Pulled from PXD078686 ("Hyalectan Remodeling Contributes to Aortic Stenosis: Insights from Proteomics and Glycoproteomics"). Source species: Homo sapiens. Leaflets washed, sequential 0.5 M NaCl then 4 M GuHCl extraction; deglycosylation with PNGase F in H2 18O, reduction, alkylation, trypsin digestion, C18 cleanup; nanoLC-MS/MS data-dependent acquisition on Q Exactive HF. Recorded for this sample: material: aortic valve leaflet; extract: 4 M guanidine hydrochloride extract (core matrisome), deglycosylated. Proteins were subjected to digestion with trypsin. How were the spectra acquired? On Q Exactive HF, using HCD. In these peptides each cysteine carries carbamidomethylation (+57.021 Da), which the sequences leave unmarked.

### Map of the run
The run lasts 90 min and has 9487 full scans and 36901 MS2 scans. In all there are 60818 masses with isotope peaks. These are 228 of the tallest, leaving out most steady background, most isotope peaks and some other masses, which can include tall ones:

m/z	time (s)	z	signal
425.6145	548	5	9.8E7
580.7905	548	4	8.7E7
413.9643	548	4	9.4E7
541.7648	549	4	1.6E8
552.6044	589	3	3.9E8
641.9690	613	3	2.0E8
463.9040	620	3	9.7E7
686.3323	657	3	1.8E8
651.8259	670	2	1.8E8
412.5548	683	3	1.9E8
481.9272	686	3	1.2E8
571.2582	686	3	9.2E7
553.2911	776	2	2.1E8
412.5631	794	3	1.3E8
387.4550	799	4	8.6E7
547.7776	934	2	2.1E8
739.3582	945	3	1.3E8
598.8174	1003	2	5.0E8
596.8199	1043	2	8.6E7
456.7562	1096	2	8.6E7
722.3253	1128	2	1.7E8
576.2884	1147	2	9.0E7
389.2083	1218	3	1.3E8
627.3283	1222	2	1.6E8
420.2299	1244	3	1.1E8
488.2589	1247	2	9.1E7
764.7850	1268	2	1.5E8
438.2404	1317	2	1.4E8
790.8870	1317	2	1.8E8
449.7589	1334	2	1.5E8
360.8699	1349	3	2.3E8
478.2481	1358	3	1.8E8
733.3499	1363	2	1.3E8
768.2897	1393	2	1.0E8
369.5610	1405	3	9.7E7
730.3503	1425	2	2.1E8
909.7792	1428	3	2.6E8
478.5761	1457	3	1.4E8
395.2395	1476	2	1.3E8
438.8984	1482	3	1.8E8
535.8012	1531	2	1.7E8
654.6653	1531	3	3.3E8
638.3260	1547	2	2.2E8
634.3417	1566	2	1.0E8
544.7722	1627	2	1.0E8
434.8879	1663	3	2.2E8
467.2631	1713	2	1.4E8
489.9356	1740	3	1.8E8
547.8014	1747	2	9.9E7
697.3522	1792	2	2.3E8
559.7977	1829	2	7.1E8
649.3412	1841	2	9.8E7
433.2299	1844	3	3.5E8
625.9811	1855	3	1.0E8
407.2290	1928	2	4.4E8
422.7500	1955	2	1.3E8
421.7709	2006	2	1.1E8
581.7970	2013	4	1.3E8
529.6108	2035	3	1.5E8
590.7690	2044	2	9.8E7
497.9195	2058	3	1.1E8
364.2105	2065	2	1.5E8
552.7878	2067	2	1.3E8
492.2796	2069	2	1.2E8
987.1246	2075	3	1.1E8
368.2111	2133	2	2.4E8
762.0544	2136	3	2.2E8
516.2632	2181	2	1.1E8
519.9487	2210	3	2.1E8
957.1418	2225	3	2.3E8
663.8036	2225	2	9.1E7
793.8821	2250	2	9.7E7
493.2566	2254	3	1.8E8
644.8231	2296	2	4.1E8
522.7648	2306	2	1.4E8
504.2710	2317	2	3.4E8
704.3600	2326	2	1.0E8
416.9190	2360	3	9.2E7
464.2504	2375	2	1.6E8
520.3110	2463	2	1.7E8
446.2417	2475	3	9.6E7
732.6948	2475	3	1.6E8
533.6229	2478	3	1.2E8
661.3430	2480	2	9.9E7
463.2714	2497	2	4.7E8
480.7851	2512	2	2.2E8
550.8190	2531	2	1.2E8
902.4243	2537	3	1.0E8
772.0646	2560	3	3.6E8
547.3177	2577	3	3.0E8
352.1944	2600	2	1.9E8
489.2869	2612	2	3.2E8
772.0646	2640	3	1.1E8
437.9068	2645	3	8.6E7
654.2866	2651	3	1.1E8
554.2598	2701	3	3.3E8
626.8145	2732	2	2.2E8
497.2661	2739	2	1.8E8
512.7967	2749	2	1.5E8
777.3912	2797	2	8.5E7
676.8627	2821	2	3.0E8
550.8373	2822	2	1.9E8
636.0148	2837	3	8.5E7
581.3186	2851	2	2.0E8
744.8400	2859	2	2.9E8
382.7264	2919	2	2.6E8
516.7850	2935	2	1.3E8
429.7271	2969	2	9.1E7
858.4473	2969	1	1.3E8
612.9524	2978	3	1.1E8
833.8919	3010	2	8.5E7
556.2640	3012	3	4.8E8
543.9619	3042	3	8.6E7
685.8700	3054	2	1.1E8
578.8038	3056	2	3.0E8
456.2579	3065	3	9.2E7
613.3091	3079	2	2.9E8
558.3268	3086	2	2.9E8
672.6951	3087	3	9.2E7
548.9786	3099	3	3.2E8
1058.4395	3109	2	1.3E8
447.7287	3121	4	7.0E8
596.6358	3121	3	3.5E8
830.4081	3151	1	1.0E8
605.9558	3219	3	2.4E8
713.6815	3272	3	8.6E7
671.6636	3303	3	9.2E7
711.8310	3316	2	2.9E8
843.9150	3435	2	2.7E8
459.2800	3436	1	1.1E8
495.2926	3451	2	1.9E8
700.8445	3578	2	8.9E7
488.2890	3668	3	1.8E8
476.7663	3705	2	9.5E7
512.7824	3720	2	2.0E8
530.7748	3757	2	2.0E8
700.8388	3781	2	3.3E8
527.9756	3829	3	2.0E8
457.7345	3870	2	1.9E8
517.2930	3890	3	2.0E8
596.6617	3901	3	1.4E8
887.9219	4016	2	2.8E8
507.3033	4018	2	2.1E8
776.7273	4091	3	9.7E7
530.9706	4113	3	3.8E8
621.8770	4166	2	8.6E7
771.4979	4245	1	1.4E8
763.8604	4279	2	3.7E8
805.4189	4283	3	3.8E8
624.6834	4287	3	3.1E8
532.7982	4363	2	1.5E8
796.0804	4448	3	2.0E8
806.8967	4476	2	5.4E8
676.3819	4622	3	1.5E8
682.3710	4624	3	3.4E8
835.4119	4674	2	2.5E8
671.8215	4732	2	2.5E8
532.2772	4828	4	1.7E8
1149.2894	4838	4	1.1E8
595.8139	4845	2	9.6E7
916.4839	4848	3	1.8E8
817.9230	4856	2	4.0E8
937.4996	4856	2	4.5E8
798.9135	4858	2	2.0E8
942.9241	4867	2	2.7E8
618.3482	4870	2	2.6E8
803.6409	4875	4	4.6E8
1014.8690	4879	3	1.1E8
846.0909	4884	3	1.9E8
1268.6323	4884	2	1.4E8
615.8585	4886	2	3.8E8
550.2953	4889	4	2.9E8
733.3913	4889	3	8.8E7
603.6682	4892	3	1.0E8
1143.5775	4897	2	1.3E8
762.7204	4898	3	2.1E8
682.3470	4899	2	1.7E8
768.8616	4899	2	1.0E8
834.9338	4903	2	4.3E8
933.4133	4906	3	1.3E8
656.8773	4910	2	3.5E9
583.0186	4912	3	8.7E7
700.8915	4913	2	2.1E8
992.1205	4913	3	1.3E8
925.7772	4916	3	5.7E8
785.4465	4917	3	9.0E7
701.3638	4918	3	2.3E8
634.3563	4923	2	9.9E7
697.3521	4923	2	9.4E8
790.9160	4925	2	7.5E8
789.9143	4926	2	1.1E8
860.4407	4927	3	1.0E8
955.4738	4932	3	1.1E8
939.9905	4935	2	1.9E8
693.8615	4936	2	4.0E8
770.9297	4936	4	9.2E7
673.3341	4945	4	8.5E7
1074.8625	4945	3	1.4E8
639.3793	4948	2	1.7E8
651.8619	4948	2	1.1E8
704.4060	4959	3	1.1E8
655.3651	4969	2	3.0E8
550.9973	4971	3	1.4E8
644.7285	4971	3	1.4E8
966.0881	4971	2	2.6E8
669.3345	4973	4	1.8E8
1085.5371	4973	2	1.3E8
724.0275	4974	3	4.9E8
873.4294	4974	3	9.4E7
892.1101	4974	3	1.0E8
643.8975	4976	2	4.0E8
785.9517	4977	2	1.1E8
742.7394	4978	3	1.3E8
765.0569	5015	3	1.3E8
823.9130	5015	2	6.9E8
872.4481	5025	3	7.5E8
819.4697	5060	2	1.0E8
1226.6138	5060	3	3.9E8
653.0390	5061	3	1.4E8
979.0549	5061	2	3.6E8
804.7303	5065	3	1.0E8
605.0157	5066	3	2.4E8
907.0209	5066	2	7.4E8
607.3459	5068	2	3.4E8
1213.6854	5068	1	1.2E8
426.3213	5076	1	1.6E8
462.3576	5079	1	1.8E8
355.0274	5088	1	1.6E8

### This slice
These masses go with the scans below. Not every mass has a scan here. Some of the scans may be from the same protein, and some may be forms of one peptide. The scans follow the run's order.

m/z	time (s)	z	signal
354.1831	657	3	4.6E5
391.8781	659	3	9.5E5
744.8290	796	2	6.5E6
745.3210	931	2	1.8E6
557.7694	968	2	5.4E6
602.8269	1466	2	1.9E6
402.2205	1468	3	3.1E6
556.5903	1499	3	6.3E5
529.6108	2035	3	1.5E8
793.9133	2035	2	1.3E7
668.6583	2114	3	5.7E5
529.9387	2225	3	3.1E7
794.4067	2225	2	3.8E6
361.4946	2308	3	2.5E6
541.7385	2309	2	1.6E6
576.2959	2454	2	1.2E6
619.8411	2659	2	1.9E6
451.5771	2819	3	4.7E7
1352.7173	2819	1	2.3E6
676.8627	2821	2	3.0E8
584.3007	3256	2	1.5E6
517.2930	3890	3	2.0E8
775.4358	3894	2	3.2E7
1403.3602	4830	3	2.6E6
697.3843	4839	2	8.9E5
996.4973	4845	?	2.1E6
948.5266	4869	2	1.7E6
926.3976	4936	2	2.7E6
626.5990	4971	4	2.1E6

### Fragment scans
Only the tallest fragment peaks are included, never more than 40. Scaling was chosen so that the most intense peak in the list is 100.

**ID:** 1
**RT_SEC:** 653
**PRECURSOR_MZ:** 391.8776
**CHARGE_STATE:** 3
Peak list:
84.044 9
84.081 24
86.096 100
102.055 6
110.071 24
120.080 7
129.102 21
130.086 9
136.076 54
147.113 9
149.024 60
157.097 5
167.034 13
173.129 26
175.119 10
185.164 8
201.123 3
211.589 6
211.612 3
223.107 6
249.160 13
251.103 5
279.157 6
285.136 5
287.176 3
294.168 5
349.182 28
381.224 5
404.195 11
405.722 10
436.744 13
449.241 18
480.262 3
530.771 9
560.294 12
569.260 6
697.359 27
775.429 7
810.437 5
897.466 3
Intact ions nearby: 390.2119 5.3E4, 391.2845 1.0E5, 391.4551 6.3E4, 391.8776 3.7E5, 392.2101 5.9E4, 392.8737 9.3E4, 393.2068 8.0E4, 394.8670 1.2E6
Fragment annotation: 84.081 immonium K-NH3; 86.096 immonium L/I; 110.071 immonium H; 129.102 y1-H2O; 130.086 y1-NH3; 136.076 immonium Y; 147.113 y1; 173.129 SI-CO internal; 201.123 SI internal; 223.107 YS-CO internal; 249.160 a2; 251.103 YS internal; 294.168 HR internal; 349.182 y5^2; 404.195 y3; 405.722 y6^2; 449.241 y7^2; 530.771 y8^2; 560.294 y4; 697.359 y5; 810.437 y6; 897.466 y7
Putative IDs:
1. LYSIHRPCK | confident, 99%
From: Microfibrillar-associated protein 2 (MFAP2, P55001)

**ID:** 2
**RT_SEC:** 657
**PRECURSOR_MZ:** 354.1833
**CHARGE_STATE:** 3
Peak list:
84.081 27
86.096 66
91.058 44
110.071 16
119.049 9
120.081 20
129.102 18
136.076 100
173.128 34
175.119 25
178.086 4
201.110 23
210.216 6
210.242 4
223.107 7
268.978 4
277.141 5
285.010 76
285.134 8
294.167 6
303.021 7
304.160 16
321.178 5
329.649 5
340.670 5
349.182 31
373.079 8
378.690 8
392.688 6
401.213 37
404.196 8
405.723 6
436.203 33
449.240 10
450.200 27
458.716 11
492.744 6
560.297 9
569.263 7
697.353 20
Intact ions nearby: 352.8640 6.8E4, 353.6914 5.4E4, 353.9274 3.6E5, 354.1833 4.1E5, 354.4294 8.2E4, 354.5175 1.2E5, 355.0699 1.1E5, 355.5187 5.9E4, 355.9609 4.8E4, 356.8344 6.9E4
Compared with scan 1, this peptide measures about 113.08 Da lighter. The two peak together, so the shorter may have broken off the longer in the ion source. Recurring here: that scan's y3, y4, y5, y5^2, y6^2 and y7^2.
Fragment annotation: 84.081 immonium K-NH3; 86.096 immonium L/I; 110.071 immonium H; 129.102 y1-H2O; 136.076 immonium Y; 223.107 a2; 340.670 y5-NH3^2; 349.182 y5^2; 404.196 y3; 405.723 y6^2; 449.240 y7^2; 560.297 y4; 697.353 y5
Putative IDs:
1. YSIHRPCK | fairly confident, 95%
From: Microfibrillar-associated protein 2 (MFAP2, P55001)

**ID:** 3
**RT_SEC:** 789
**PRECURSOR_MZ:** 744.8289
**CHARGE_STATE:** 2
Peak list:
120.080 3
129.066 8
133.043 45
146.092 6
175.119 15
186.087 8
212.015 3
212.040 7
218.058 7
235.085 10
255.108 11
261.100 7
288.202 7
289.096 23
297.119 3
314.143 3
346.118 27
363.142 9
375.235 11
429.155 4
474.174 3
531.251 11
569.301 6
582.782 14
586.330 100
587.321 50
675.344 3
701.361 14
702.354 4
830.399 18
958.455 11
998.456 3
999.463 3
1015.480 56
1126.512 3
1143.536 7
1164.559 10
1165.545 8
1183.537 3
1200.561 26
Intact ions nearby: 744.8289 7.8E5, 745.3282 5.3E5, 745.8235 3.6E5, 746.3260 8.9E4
Fragment annotation: 129.066 b2; 133.043 immonium C(cam); 175.119 y1; 186.087 GQ internal; 218.058 CG internal; 261.100 a3; 288.202 y2; 289.096 b3; 314.143 QGQ internal; 346.118 b4; 375.235 y3; 474.174 b5; 569.301 y5-NH3; 586.330 y5; 701.361 y6; 830.399 y7; 958.455 y8; 998.456 y9-NH3; 999.463 y9-NH3+i; 1015.480 y9; 1126.512 y10-NH3; 1143.536 y10; 1183.537 y11-NH3; 1200.561 y11
Putative IDs:
1. GACGQGQEDPNSLR | confident, 99%
From: Serine protease HTRA1 (HTRA1, Q92743)

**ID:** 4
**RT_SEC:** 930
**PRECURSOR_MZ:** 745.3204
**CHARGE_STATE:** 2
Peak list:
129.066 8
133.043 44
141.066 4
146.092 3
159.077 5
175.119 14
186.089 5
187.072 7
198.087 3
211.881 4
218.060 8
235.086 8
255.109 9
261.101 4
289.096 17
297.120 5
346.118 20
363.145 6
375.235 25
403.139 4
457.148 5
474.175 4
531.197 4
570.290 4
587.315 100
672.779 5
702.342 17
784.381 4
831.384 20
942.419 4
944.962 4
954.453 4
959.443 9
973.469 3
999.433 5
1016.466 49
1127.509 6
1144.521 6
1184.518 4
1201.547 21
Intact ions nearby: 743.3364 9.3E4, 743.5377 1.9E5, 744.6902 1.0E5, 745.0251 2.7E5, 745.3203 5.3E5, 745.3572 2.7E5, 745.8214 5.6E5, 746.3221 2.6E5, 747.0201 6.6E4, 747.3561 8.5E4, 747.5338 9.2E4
Against scan 3, this peptide measures about 0.98 Da heavier. Shared peaks include that scan's b2, b3, b4, b5, y1 and y3. Shifted by that mass: scan 3's y5 to 587.315, y6 to 702.342, y7 to 831.384, y8 to 959.443, y9 to 1016.466.
Fragment annotation: 129.066 b2; 133.043 immonium C(cam); 175.119 y1; 186.089 GQ internal; 218.060 CG internal; 261.101 a3; 289.096 b3; 346.118 b4; 375.235 y3; 403.139 CGQG internal; 457.148 b5-NH3; 474.175 b5; 531.197 b6; 570.290 y5-NH3; 587.315 y5; 672.779 y12-NH3^2; 702.342 y6; 831.384 y7; 942.419 y8-NH3; 959.443 y8; 999.433 y9-NH3; 1016.466 y9; 1144.521 y10; 1184.518 y11-NH3; 1201.547 y11
Putative IDs:
1. GACGQGQEDPN(deam)SLR | confident, 98%
From: Serine protease HTRA1 (HTRA1, Q92743)

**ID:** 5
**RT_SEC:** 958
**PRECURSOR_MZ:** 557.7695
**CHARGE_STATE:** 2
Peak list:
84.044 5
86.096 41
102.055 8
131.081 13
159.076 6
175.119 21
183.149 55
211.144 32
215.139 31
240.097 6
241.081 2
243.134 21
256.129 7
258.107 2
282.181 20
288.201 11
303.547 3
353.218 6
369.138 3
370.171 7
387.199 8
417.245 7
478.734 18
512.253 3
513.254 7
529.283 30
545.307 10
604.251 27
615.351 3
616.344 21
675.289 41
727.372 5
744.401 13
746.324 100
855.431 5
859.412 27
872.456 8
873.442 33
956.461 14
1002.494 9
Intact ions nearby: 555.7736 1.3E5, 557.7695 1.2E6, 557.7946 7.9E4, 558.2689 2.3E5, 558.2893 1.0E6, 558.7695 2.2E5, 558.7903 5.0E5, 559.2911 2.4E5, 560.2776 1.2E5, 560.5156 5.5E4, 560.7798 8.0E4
Fragment annotation: 86.096 immonium L/I; 131.081 a2; 159.076 b2; 175.119 y1; 183.149 PL-CO internal; 211.144 PL internal; 256.129 b3; 282.181 APL internal; 353.218 APLA internal; 370.171 y3-NH3; 387.199 y3; 478.734 y9^2; 604.251 y5; 675.289 y6; 746.324 y7; 859.412 y8; 956.461 y9
Putative IDs:
1. SAPLAAGCPDR | confident, 99%
From: Serine protease HTRA1 (HTRA1, Q92743)

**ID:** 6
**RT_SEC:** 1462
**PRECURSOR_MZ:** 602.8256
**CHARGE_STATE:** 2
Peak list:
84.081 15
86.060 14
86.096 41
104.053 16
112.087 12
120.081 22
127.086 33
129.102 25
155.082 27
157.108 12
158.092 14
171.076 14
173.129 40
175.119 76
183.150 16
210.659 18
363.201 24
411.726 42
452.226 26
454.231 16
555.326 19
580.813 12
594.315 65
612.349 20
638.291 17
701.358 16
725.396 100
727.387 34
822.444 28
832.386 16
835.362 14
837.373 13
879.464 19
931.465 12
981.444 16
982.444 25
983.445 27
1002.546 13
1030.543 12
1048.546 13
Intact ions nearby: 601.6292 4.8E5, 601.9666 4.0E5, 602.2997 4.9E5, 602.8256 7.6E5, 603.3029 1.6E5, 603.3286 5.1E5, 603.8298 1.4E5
Fragment annotation: 86.096 immonium L/I; 104.053 immonium M; 112.087 immonium R-NH3; 157.108 y1-H2O; 158.092 y1-NH3; 175.119 y1; 594.315 p-NH3^2; 701.358 b6; 931.465 b8; 1002.546 a9; 1030.543 b9; 1048.546 y9
Putative IDs:
1. RESTLNMVVR | confident, 99%
From: Serine protease HTRA1 (HTRA1, Q92743)

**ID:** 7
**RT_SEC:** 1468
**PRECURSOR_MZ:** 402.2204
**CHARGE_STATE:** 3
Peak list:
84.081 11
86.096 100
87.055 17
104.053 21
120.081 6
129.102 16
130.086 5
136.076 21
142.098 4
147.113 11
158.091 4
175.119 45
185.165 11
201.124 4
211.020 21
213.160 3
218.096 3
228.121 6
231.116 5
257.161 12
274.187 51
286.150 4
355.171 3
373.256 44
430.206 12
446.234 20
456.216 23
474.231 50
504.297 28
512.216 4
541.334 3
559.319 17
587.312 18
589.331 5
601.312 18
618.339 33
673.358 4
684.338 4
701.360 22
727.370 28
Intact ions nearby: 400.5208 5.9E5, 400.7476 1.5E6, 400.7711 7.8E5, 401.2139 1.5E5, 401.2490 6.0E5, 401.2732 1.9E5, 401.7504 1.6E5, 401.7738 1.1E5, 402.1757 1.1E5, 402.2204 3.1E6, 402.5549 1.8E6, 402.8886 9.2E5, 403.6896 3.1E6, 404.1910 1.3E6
Fragment annotation: 86.096 immonium L/I; 87.055 immonium N; 104.053 immonium M; 158.091 y1-NH3; 175.119 y1; 231.116 MV internal; 257.161 y2-NH3; 274.187 y2; 286.150 b2; 355.171 b3-H2O; 373.256 y3; 446.234 a4; 456.216 b4-H2O; 474.231 b4; 504.297 y4; 559.319 a5; 587.312 b5; 601.312 y5-NH3; 618.339 y5; 684.338 b6-NH3; 701.360 b6
Putative IDs:
1. RESTLNMVVR | confident, 99%
From: Serine protease HTRA1 (HTRA1, Q92743)

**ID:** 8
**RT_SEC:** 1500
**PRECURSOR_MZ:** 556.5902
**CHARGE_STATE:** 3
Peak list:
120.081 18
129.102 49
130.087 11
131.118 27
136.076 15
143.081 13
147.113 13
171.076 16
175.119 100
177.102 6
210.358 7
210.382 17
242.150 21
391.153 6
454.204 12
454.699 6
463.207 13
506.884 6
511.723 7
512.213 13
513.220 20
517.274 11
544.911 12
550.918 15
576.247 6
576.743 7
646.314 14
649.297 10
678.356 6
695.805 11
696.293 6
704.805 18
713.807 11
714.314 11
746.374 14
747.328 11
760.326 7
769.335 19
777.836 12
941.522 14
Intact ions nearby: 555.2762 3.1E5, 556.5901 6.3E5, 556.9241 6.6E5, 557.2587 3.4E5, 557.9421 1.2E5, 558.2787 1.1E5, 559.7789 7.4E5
Fragment annotation: 175.119 y1; 242.150 b2; 391.153 b6^2; 511.723 b8^2; 517.274 y4; 550.918 p-NH3^3; 576.247 b9^2; 576.743 b9^2+i; 646.314 y5; 649.297 y10^2; 704.805 y11-H2O^2; 713.807 y11^2; 714.314 y11^2+i; 747.328 b12^2; 769.335 y12-NH3^2; 777.836 y12^2
Putative IDs:
1. LQEKEDLQELNDR + a calcium ion in place of two protons (+37.947 Da) (site open) | fairly confident, 90%
From: Prelamin-A/C (LMNA, P02545)

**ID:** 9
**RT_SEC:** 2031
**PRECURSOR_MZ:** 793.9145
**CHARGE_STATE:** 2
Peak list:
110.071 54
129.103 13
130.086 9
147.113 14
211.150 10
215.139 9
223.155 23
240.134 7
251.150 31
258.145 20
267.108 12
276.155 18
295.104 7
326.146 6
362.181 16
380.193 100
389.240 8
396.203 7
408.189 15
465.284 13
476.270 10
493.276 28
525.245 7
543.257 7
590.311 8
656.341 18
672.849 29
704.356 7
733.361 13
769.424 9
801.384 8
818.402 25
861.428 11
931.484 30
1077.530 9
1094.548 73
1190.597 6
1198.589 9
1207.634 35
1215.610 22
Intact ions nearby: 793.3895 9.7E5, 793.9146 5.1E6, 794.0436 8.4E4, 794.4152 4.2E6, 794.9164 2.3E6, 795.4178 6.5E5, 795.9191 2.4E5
Fragment annotation: 110.071 immonium H; 129.103 y1-H2O; 130.086 y1-NH3; 147.113 y1; 215.139 a2; 223.155 HL-CO internal; 251.150 HL internal; 258.145 y2-H2O; 267.108 EH internal; 276.155 y2; 362.181 b3-H2O; 380.193 b3; 389.240 y3; 465.284 a4; 476.270 y4; 493.276 b4; 543.257 EHLY internal; 590.311 y5; 656.341 b5; 672.849 y11^2; 704.356 y6; 769.424 b6; 818.402 y7; 931.484 y8; 1077.530 y9-NH3; 1094.548 y9; 1190.597 y10-NH3; 1198.589 b10; 1207.634 y10
Putative IDs:
1. LEHLYLNNNSIEK | confident, 99%
From: Prolargin (PRELP, P51888)

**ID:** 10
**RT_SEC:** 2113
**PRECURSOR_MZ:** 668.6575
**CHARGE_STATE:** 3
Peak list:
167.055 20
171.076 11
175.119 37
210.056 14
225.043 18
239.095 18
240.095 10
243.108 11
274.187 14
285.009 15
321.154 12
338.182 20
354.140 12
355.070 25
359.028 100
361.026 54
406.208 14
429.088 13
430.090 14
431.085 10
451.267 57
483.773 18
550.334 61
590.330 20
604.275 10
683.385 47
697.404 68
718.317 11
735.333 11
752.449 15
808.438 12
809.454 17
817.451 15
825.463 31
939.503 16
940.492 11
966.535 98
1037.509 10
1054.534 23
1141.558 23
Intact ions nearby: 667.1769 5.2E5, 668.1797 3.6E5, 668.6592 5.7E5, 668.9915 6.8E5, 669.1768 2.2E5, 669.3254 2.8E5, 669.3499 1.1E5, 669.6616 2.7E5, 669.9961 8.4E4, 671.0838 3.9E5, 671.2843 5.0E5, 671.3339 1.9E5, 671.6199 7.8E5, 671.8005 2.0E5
Fragment annotation: 175.119 y1; 243.108 QN internal; 321.154 y2-NH3; 338.182 y2; 406.208 b3; 451.267 y3; 550.334 y4; 604.275 b5-NH3; 697.404 y5; 718.317 b6-NH3; 735.333 b6; 808.438 y6-NH3; 825.463 y6; 939.503 y7; 1037.509 y8-NH3; 1054.534 y8; 1141.558 y9
Putative IDs:
1. KYNSQNQSN(deam)NQFVLYR | leaning, 70%
2. KYNSQNQSNN(deam)QFVLYR | doubtful, 30%
The peaks do not settle the modification site.
From: Kininogen-1 (KNG1, P01042)

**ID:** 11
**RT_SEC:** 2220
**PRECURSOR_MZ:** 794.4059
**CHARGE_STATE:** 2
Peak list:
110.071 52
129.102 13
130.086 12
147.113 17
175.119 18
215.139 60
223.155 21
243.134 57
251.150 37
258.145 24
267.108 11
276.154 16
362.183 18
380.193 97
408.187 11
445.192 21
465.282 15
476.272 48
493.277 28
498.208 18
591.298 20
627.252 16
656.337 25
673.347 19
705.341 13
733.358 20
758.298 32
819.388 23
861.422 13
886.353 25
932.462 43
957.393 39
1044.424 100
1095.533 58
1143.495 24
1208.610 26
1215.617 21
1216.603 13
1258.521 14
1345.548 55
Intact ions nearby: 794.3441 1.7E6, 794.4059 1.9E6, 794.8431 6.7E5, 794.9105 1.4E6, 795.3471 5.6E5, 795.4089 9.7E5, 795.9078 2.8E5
Against scan 9, this peptide measures about 0.98 Da heavier. The peaks in common include that scan's b3, b4, b5, y1, y2 and y4. Shifted by that mass: scan 9's y5 to 591.298, y6 to 705.341, y7 to 819.388, y8 to 932.462, y9 to 1095.533.
Fragment annotation: 110.071 immonium H; 129.102 y1-H2O; 130.086 y1-NH3; 147.113 y1; 215.139 a2; 223.155 HL-CO internal; 243.134 b2; 251.150 HL internal; 258.145 y2-H2O; 267.108 EH internal; 276.154 y2; 362.183 b3-H2O; 380.193 b3; 445.192 N(deam)SIE internal; 465.282 a4; 476.272 y4; 493.277 b4; 591.298 y5; 656.337 b5; 673.347 y11^2; 705.341 y6; 819.388 y7; 932.462 y8; 1095.533 y9; 1208.610 y10
Putative IDs:
1. LEHLYLNNN(deam)SIEK | confident, 98%
From: Prolargin (PRELP, P51888)

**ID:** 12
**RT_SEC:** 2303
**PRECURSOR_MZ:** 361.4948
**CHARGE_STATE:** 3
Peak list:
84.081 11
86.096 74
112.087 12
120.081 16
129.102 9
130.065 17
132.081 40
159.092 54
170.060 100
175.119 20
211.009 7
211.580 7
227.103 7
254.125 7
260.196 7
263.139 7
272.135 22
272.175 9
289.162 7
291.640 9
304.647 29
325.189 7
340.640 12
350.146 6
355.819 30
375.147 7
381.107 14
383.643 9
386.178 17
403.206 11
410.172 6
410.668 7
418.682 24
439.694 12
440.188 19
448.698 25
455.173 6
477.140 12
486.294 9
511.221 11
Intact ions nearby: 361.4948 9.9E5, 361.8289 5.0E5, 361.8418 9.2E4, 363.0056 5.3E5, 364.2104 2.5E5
Fragment annotation: 86.096 immonium L/I; 112.087 immonium R-NH3; 159.092 immonium W; 175.119 y1; 272.135 y2-NH3; 272.175 a2; 289.162 y2; 355.819 p-NH3^3; 381.107 NLD(ca) internal; 383.643 y6-NH3^2; 386.178 y3-NH3; 403.206 y3; 439.694 y7-H2O^2; 440.188 y7-NH3^2; 448.698 y7^2
Putative IDs:
1. WINLDNNR with a calcium ion in place of two protons (+37.947 Da) (unlocalised) | fairly confident, 90%
From: Prolargin (PRELP, P51888)

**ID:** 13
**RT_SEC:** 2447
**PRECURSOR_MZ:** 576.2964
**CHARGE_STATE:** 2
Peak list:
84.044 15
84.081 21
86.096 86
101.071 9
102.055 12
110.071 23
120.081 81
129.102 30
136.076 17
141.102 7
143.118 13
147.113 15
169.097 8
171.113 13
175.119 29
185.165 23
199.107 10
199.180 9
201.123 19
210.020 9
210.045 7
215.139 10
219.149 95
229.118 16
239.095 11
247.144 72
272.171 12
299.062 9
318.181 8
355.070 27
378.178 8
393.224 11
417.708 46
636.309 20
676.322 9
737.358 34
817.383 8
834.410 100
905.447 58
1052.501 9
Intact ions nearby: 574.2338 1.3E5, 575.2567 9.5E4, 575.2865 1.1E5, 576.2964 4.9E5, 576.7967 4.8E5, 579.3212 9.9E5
Fragment annotation: 84.044 immonium E-H2O; 102.055 immonium E; 120.081 immonium F; 141.102 AP-CO internal; 169.097 AP internal; 171.113 PT-CO internal; 175.119 y1; 199.107 PT internal; 219.149 a2; 247.144 b2; 318.181 b3; 393.224 y3; 417.708 y7^2; 636.309 y5; 737.358 y6; 817.383 y7-NH3; 834.410 y7; 905.447 y8
Putative IDs:
1. VFAPTNEAFR | confident, 99%
From: Transforming growth factor-beta-induced protein ig-h3 (TGFBI, Q15582)

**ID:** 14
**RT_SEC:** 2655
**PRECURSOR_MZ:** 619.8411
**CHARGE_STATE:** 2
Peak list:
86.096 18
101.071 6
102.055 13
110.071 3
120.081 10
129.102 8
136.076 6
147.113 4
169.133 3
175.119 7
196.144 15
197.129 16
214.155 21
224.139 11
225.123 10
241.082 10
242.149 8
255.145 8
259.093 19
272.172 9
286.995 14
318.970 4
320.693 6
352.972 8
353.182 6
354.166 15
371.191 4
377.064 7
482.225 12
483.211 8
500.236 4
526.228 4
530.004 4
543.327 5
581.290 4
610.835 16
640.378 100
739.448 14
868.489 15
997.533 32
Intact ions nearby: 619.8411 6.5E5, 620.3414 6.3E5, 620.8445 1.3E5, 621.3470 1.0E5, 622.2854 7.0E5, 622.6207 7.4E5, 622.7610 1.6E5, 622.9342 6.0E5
Fragment annotation: 86.096 immonium L/I; 101.071 a1; 102.055 immonium E; 169.133 VP-CO internal; 175.119 y1; 197.129 VP internal; 214.155 a2; 224.139 b2-H2O; 225.123 b2-NH3; 241.082 EE-H2O internal; 242.149 b2; 255.145 y2-NH3; 259.093 EE internal; 272.172 y2; 320.693 y6^2; 353.182 b3-H2O; 354.166 b3-NH3; 371.191 b3; 482.225 b4-H2O; 483.211 b4-NH3; 500.236 b4; 543.327 y5; 581.290 b5-H2O; 610.835 p-H2O^2; 640.378 y6; 739.448 y7; 868.489 y8; 997.533 y9
Putative IDs:
1. QLEEVPSALPR | confident, 99%
From: Prolargin (PRELP, P51888)

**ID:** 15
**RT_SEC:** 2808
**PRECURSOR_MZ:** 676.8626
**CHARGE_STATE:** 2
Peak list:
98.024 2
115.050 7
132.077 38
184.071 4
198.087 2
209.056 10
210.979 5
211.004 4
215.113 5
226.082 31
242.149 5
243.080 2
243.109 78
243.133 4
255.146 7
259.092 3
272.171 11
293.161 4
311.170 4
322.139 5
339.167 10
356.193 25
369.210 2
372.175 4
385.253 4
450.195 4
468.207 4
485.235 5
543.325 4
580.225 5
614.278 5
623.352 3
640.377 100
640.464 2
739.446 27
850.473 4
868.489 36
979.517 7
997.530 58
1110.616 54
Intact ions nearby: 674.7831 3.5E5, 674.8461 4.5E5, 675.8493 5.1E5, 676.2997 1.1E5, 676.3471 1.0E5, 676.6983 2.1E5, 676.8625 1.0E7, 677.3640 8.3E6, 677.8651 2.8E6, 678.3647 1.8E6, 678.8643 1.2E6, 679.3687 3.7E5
Against scan 14, the neutral mass is about 114.04 Da heavier. Recurring here: scan 14's y2, y5, y6, y7, y8 and y9. Moved by the same mass: scan 14's b2 to 356.193 (b3 here), b3 to 485.235 (b4 here), b4 to 614.278 (b5 here).
Fragment annotation: 215.113 a2; 226.082 b2-NH3; 242.149 QL internal; 243.109 b2; 243.133 LE internal; 255.146 y2-NH3; 259.092 EE internal; 272.171 y2; 339.167 b3-NH3; 356.193 b3; 369.210 PSAL internal; 372.175 LEE internal; 385.253 y3; 468.207 b4-NH3; 485.235 b4; 543.325 y5; 614.278 b5; 623.352 y6-NH3; 640.377 y6; 739.446 y7; 850.473 y8-H2O; 868.489 y8; 979.517 y9-H2O; 997.530 y9; 1110.616 y10
Putative IDs:
1. NQLEEVPSALPR | confident, 99%
From: Prolargin (PRELP, P51888)

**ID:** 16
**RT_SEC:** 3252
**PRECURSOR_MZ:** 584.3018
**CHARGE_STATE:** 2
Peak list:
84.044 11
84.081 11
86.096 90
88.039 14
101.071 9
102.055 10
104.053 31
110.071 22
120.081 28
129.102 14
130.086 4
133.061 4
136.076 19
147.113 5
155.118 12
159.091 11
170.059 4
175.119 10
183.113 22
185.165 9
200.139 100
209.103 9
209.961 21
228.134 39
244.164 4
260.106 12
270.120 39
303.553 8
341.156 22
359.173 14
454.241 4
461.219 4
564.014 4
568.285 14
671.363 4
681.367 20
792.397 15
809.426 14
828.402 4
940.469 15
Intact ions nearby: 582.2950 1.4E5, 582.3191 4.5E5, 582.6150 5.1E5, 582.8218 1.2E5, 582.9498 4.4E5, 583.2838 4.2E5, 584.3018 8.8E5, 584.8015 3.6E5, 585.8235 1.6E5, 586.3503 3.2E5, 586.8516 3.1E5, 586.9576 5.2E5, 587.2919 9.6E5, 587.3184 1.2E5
Fragment annotation: 84.044 immonium Q-NH3; 86.096 immonium L/I; 101.071 immonium Q; 104.053 immonium M; 110.071 immonium H; 133.061 y1; 200.139 a2; 209.103 AH internal; 228.134 b2; 260.106 MQ internal; 270.120 y2; 341.156 y3; 359.173 b3; 454.241 y4; 568.285 y5; 681.367 y6; 792.397 y7-NH3; 809.426 y7; 940.469 y8
Putative IDs:
1. NLMQLNLAHN | confident, 99%
From: Prolargin (PRELP, P51888)

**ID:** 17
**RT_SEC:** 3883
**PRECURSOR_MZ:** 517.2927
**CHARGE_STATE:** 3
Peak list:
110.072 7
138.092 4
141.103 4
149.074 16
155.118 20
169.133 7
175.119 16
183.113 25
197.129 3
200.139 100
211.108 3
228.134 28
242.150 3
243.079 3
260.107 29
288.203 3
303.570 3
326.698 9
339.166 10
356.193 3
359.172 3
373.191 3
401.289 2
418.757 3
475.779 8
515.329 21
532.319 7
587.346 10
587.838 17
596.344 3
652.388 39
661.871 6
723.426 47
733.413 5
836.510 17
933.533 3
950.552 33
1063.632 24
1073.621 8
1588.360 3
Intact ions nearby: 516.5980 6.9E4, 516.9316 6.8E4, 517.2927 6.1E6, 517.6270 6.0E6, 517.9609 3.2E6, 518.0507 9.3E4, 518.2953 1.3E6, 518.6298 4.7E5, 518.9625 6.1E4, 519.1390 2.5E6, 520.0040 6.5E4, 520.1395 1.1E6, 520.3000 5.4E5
Relative to scan 16, the neutral mass is about 382.27 Da heavier. Recurring here: that scan's b2 and b3. Moved by the same mass: that scan's y1 to 515.329 (y4 here), y2 to 652.388 (y5 here), y3 to 723.426 (y6 here), y4 to 836.510 (y7 here), y5 to 950.552 (y8 here).
Fragment annotation: 110.072 immonium H; 175.119 y1; 200.139 a2; 211.108 b2-NH3; 228.134 b2; 242.150 QL internal; 260.107 MQ internal; 288.203 y2; 326.698 y5^2; 356.193 QLN internal; 359.172 b3; 373.191 LMQ internal; 401.289 y3; 418.757 y7^2; 475.779 y8^2; 515.329 y4; 532.319 y9^2; 587.838 y10-NH3^2; 596.344 y10^2; 652.388 y5; 661.871 y11^2; 723.426 y6; 836.510 y7; 933.533 y8-NH3; 950.552 y8; 1063.632 y9
Putative IDs:
1. NLMQLNLAHNILR | confident, 99%
From: Prolargin (PRELP, P51888)

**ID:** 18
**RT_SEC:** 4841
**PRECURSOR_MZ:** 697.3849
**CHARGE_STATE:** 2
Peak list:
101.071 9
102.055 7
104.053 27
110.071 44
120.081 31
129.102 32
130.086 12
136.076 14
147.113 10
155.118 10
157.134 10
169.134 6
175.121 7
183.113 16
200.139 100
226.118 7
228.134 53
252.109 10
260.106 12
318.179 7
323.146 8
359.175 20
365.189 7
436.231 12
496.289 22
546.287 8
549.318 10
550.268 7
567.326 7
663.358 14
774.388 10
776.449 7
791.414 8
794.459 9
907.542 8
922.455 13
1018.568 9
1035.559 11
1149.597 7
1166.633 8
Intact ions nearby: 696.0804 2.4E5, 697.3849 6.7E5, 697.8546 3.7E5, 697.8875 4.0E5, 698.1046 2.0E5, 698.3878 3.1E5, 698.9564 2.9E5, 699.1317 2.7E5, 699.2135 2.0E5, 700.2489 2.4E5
Relative to scan 17, this peptide measures about 156.10 Da lighter. Shared peaks include scan 17's b2 and b3. Moved by the same mass: scan 17's y5 to 496.289 (y4 here), y6 to 567.326 (y5 here), y8 to 794.459 (y7 here), y9 to 907.542 (y8 here).
Fragment annotation: 101.071 immonium Q; 104.053 immonium M; 110.071 immonium H; 200.139 a2; 228.134 b2; 252.109 HN internal; 260.106 MQ internal; 323.146 AHN internal; 359.175 b3; 436.231 NLAH internal; 496.289 y4; 567.326 y5; 794.459 y7; 907.542 y8; 1018.568 y9-NH3; 1035.559 b9; 1149.597 b10; 1166.633 y10
Putative IDs:
1. NLMQLNLAHNIL | confident, 99%
From: Prolargin (PRELP, P51888)

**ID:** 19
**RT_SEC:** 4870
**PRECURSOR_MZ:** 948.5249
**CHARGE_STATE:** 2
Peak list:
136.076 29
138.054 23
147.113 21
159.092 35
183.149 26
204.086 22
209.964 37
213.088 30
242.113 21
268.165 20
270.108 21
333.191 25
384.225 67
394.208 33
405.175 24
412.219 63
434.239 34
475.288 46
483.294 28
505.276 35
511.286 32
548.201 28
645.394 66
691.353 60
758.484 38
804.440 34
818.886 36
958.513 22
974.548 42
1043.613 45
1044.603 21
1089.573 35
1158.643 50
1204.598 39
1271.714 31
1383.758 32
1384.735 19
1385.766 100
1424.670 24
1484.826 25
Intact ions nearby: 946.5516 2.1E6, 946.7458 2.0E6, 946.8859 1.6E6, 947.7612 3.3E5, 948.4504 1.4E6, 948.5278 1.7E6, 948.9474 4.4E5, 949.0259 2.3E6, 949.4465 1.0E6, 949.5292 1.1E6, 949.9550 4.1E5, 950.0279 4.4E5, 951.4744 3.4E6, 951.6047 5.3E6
Fragment annotation: 147.113 y1; 268.165 GPL internal; 384.225 a5; 394.208 b5-H2O; 412.219 b5; 475.288 y4; 483.294 a6; 511.286 b6; 645.394 y6; 758.484 y7; 1043.613 y10; 1158.643 y11; 1271.714 y12; 1385.766 y13; 1484.826 y14
Putative IDs:
1. SGGPLVNLDGEVIGINTLK | confident, 99%
From: Serine protease HTRA1 (HTRA1, Q92743) (or a close relative)

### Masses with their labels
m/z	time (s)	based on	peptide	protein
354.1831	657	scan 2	YSIHRPCK	MFAP2
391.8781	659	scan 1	LYSIHRPCK	MFAP2
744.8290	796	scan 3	GACGQGQEDPNSLR	HTRA1
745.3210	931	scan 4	GACGQGQEDPN(deam)SLR	HTRA1
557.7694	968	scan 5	SAPLAAGCPDR	HTRA1
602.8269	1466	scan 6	RESTLNMVVR	HTRA1
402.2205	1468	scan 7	RESTLNMVVR	HTRA1
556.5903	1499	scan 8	LQEKEDLQELNDR with a calcium ion in place of two protons (+37.947 Da) (unlocalised)	LMNA
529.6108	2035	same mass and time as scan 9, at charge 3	LEHLYLNNNSIEK	PRELP
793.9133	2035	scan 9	LEHLYLNNNSIEK	PRELP
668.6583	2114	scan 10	KYNSQNQSN(deam)NQFVLYR (site uncertain)	KNG1
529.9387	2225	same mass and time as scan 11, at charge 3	LEHLYLNNN(deam)SIEK	PRELP
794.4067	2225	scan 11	LEHLYLNNN(deam)SIEK	PRELP
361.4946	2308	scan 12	WINLDNNR + a calcium ion in place of two protons (+37.947 Da) (site open)	PRELP
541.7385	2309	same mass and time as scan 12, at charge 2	WINLDNNR and a calcium ion in place of two protons (+37.947 Da), position not fixed by the fragments	PRELP
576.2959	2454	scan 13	VFAPTNEAFR	TGFBI
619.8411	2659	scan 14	QLEEVPSALPR	PRELP
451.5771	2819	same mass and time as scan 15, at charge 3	NQLEEVPSALPR	PRELP
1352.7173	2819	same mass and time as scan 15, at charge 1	NQLEEVPSALPR	PRELP
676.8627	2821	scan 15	NQLEEVPSALPR	PRELP
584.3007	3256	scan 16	NLMQLNLAHN	PRELP
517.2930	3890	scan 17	NLMQLNLAHNILR	PRELP
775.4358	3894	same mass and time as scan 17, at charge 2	NLMQLNLAHNILR	PRELP
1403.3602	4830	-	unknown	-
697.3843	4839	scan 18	NLMQLNLAHNIL	PRELP
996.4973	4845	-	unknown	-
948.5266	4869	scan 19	SGGPLVNLDGEVIGINTLK	HTRA1 (or a close relative)
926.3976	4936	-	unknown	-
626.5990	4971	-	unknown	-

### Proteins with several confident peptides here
- Scans 1 and 2: 2 peptides of Microfibrillar-associated protein 2 (MFAP2, P55001). These scans cover residues 107-115 of its 183 residues.
- Scans 3, 4, 5, 6, 7 and 19: 4 peptides of Serine protease HTRA1 (HTRA1, Q92743). These scans cover residues 30-40, 153-166, 328-346 and 454-463 of its 480 residues. 1 of the peptides could also come from a close relative.
- Scans 9, 11, 12, 14, 15, 16, 17 and 18: 7 peptides of Prolargin (PRELP, P51888). These scans cover residues 130-137, 160-171, 222-234 and 313-325 of its 382 residues.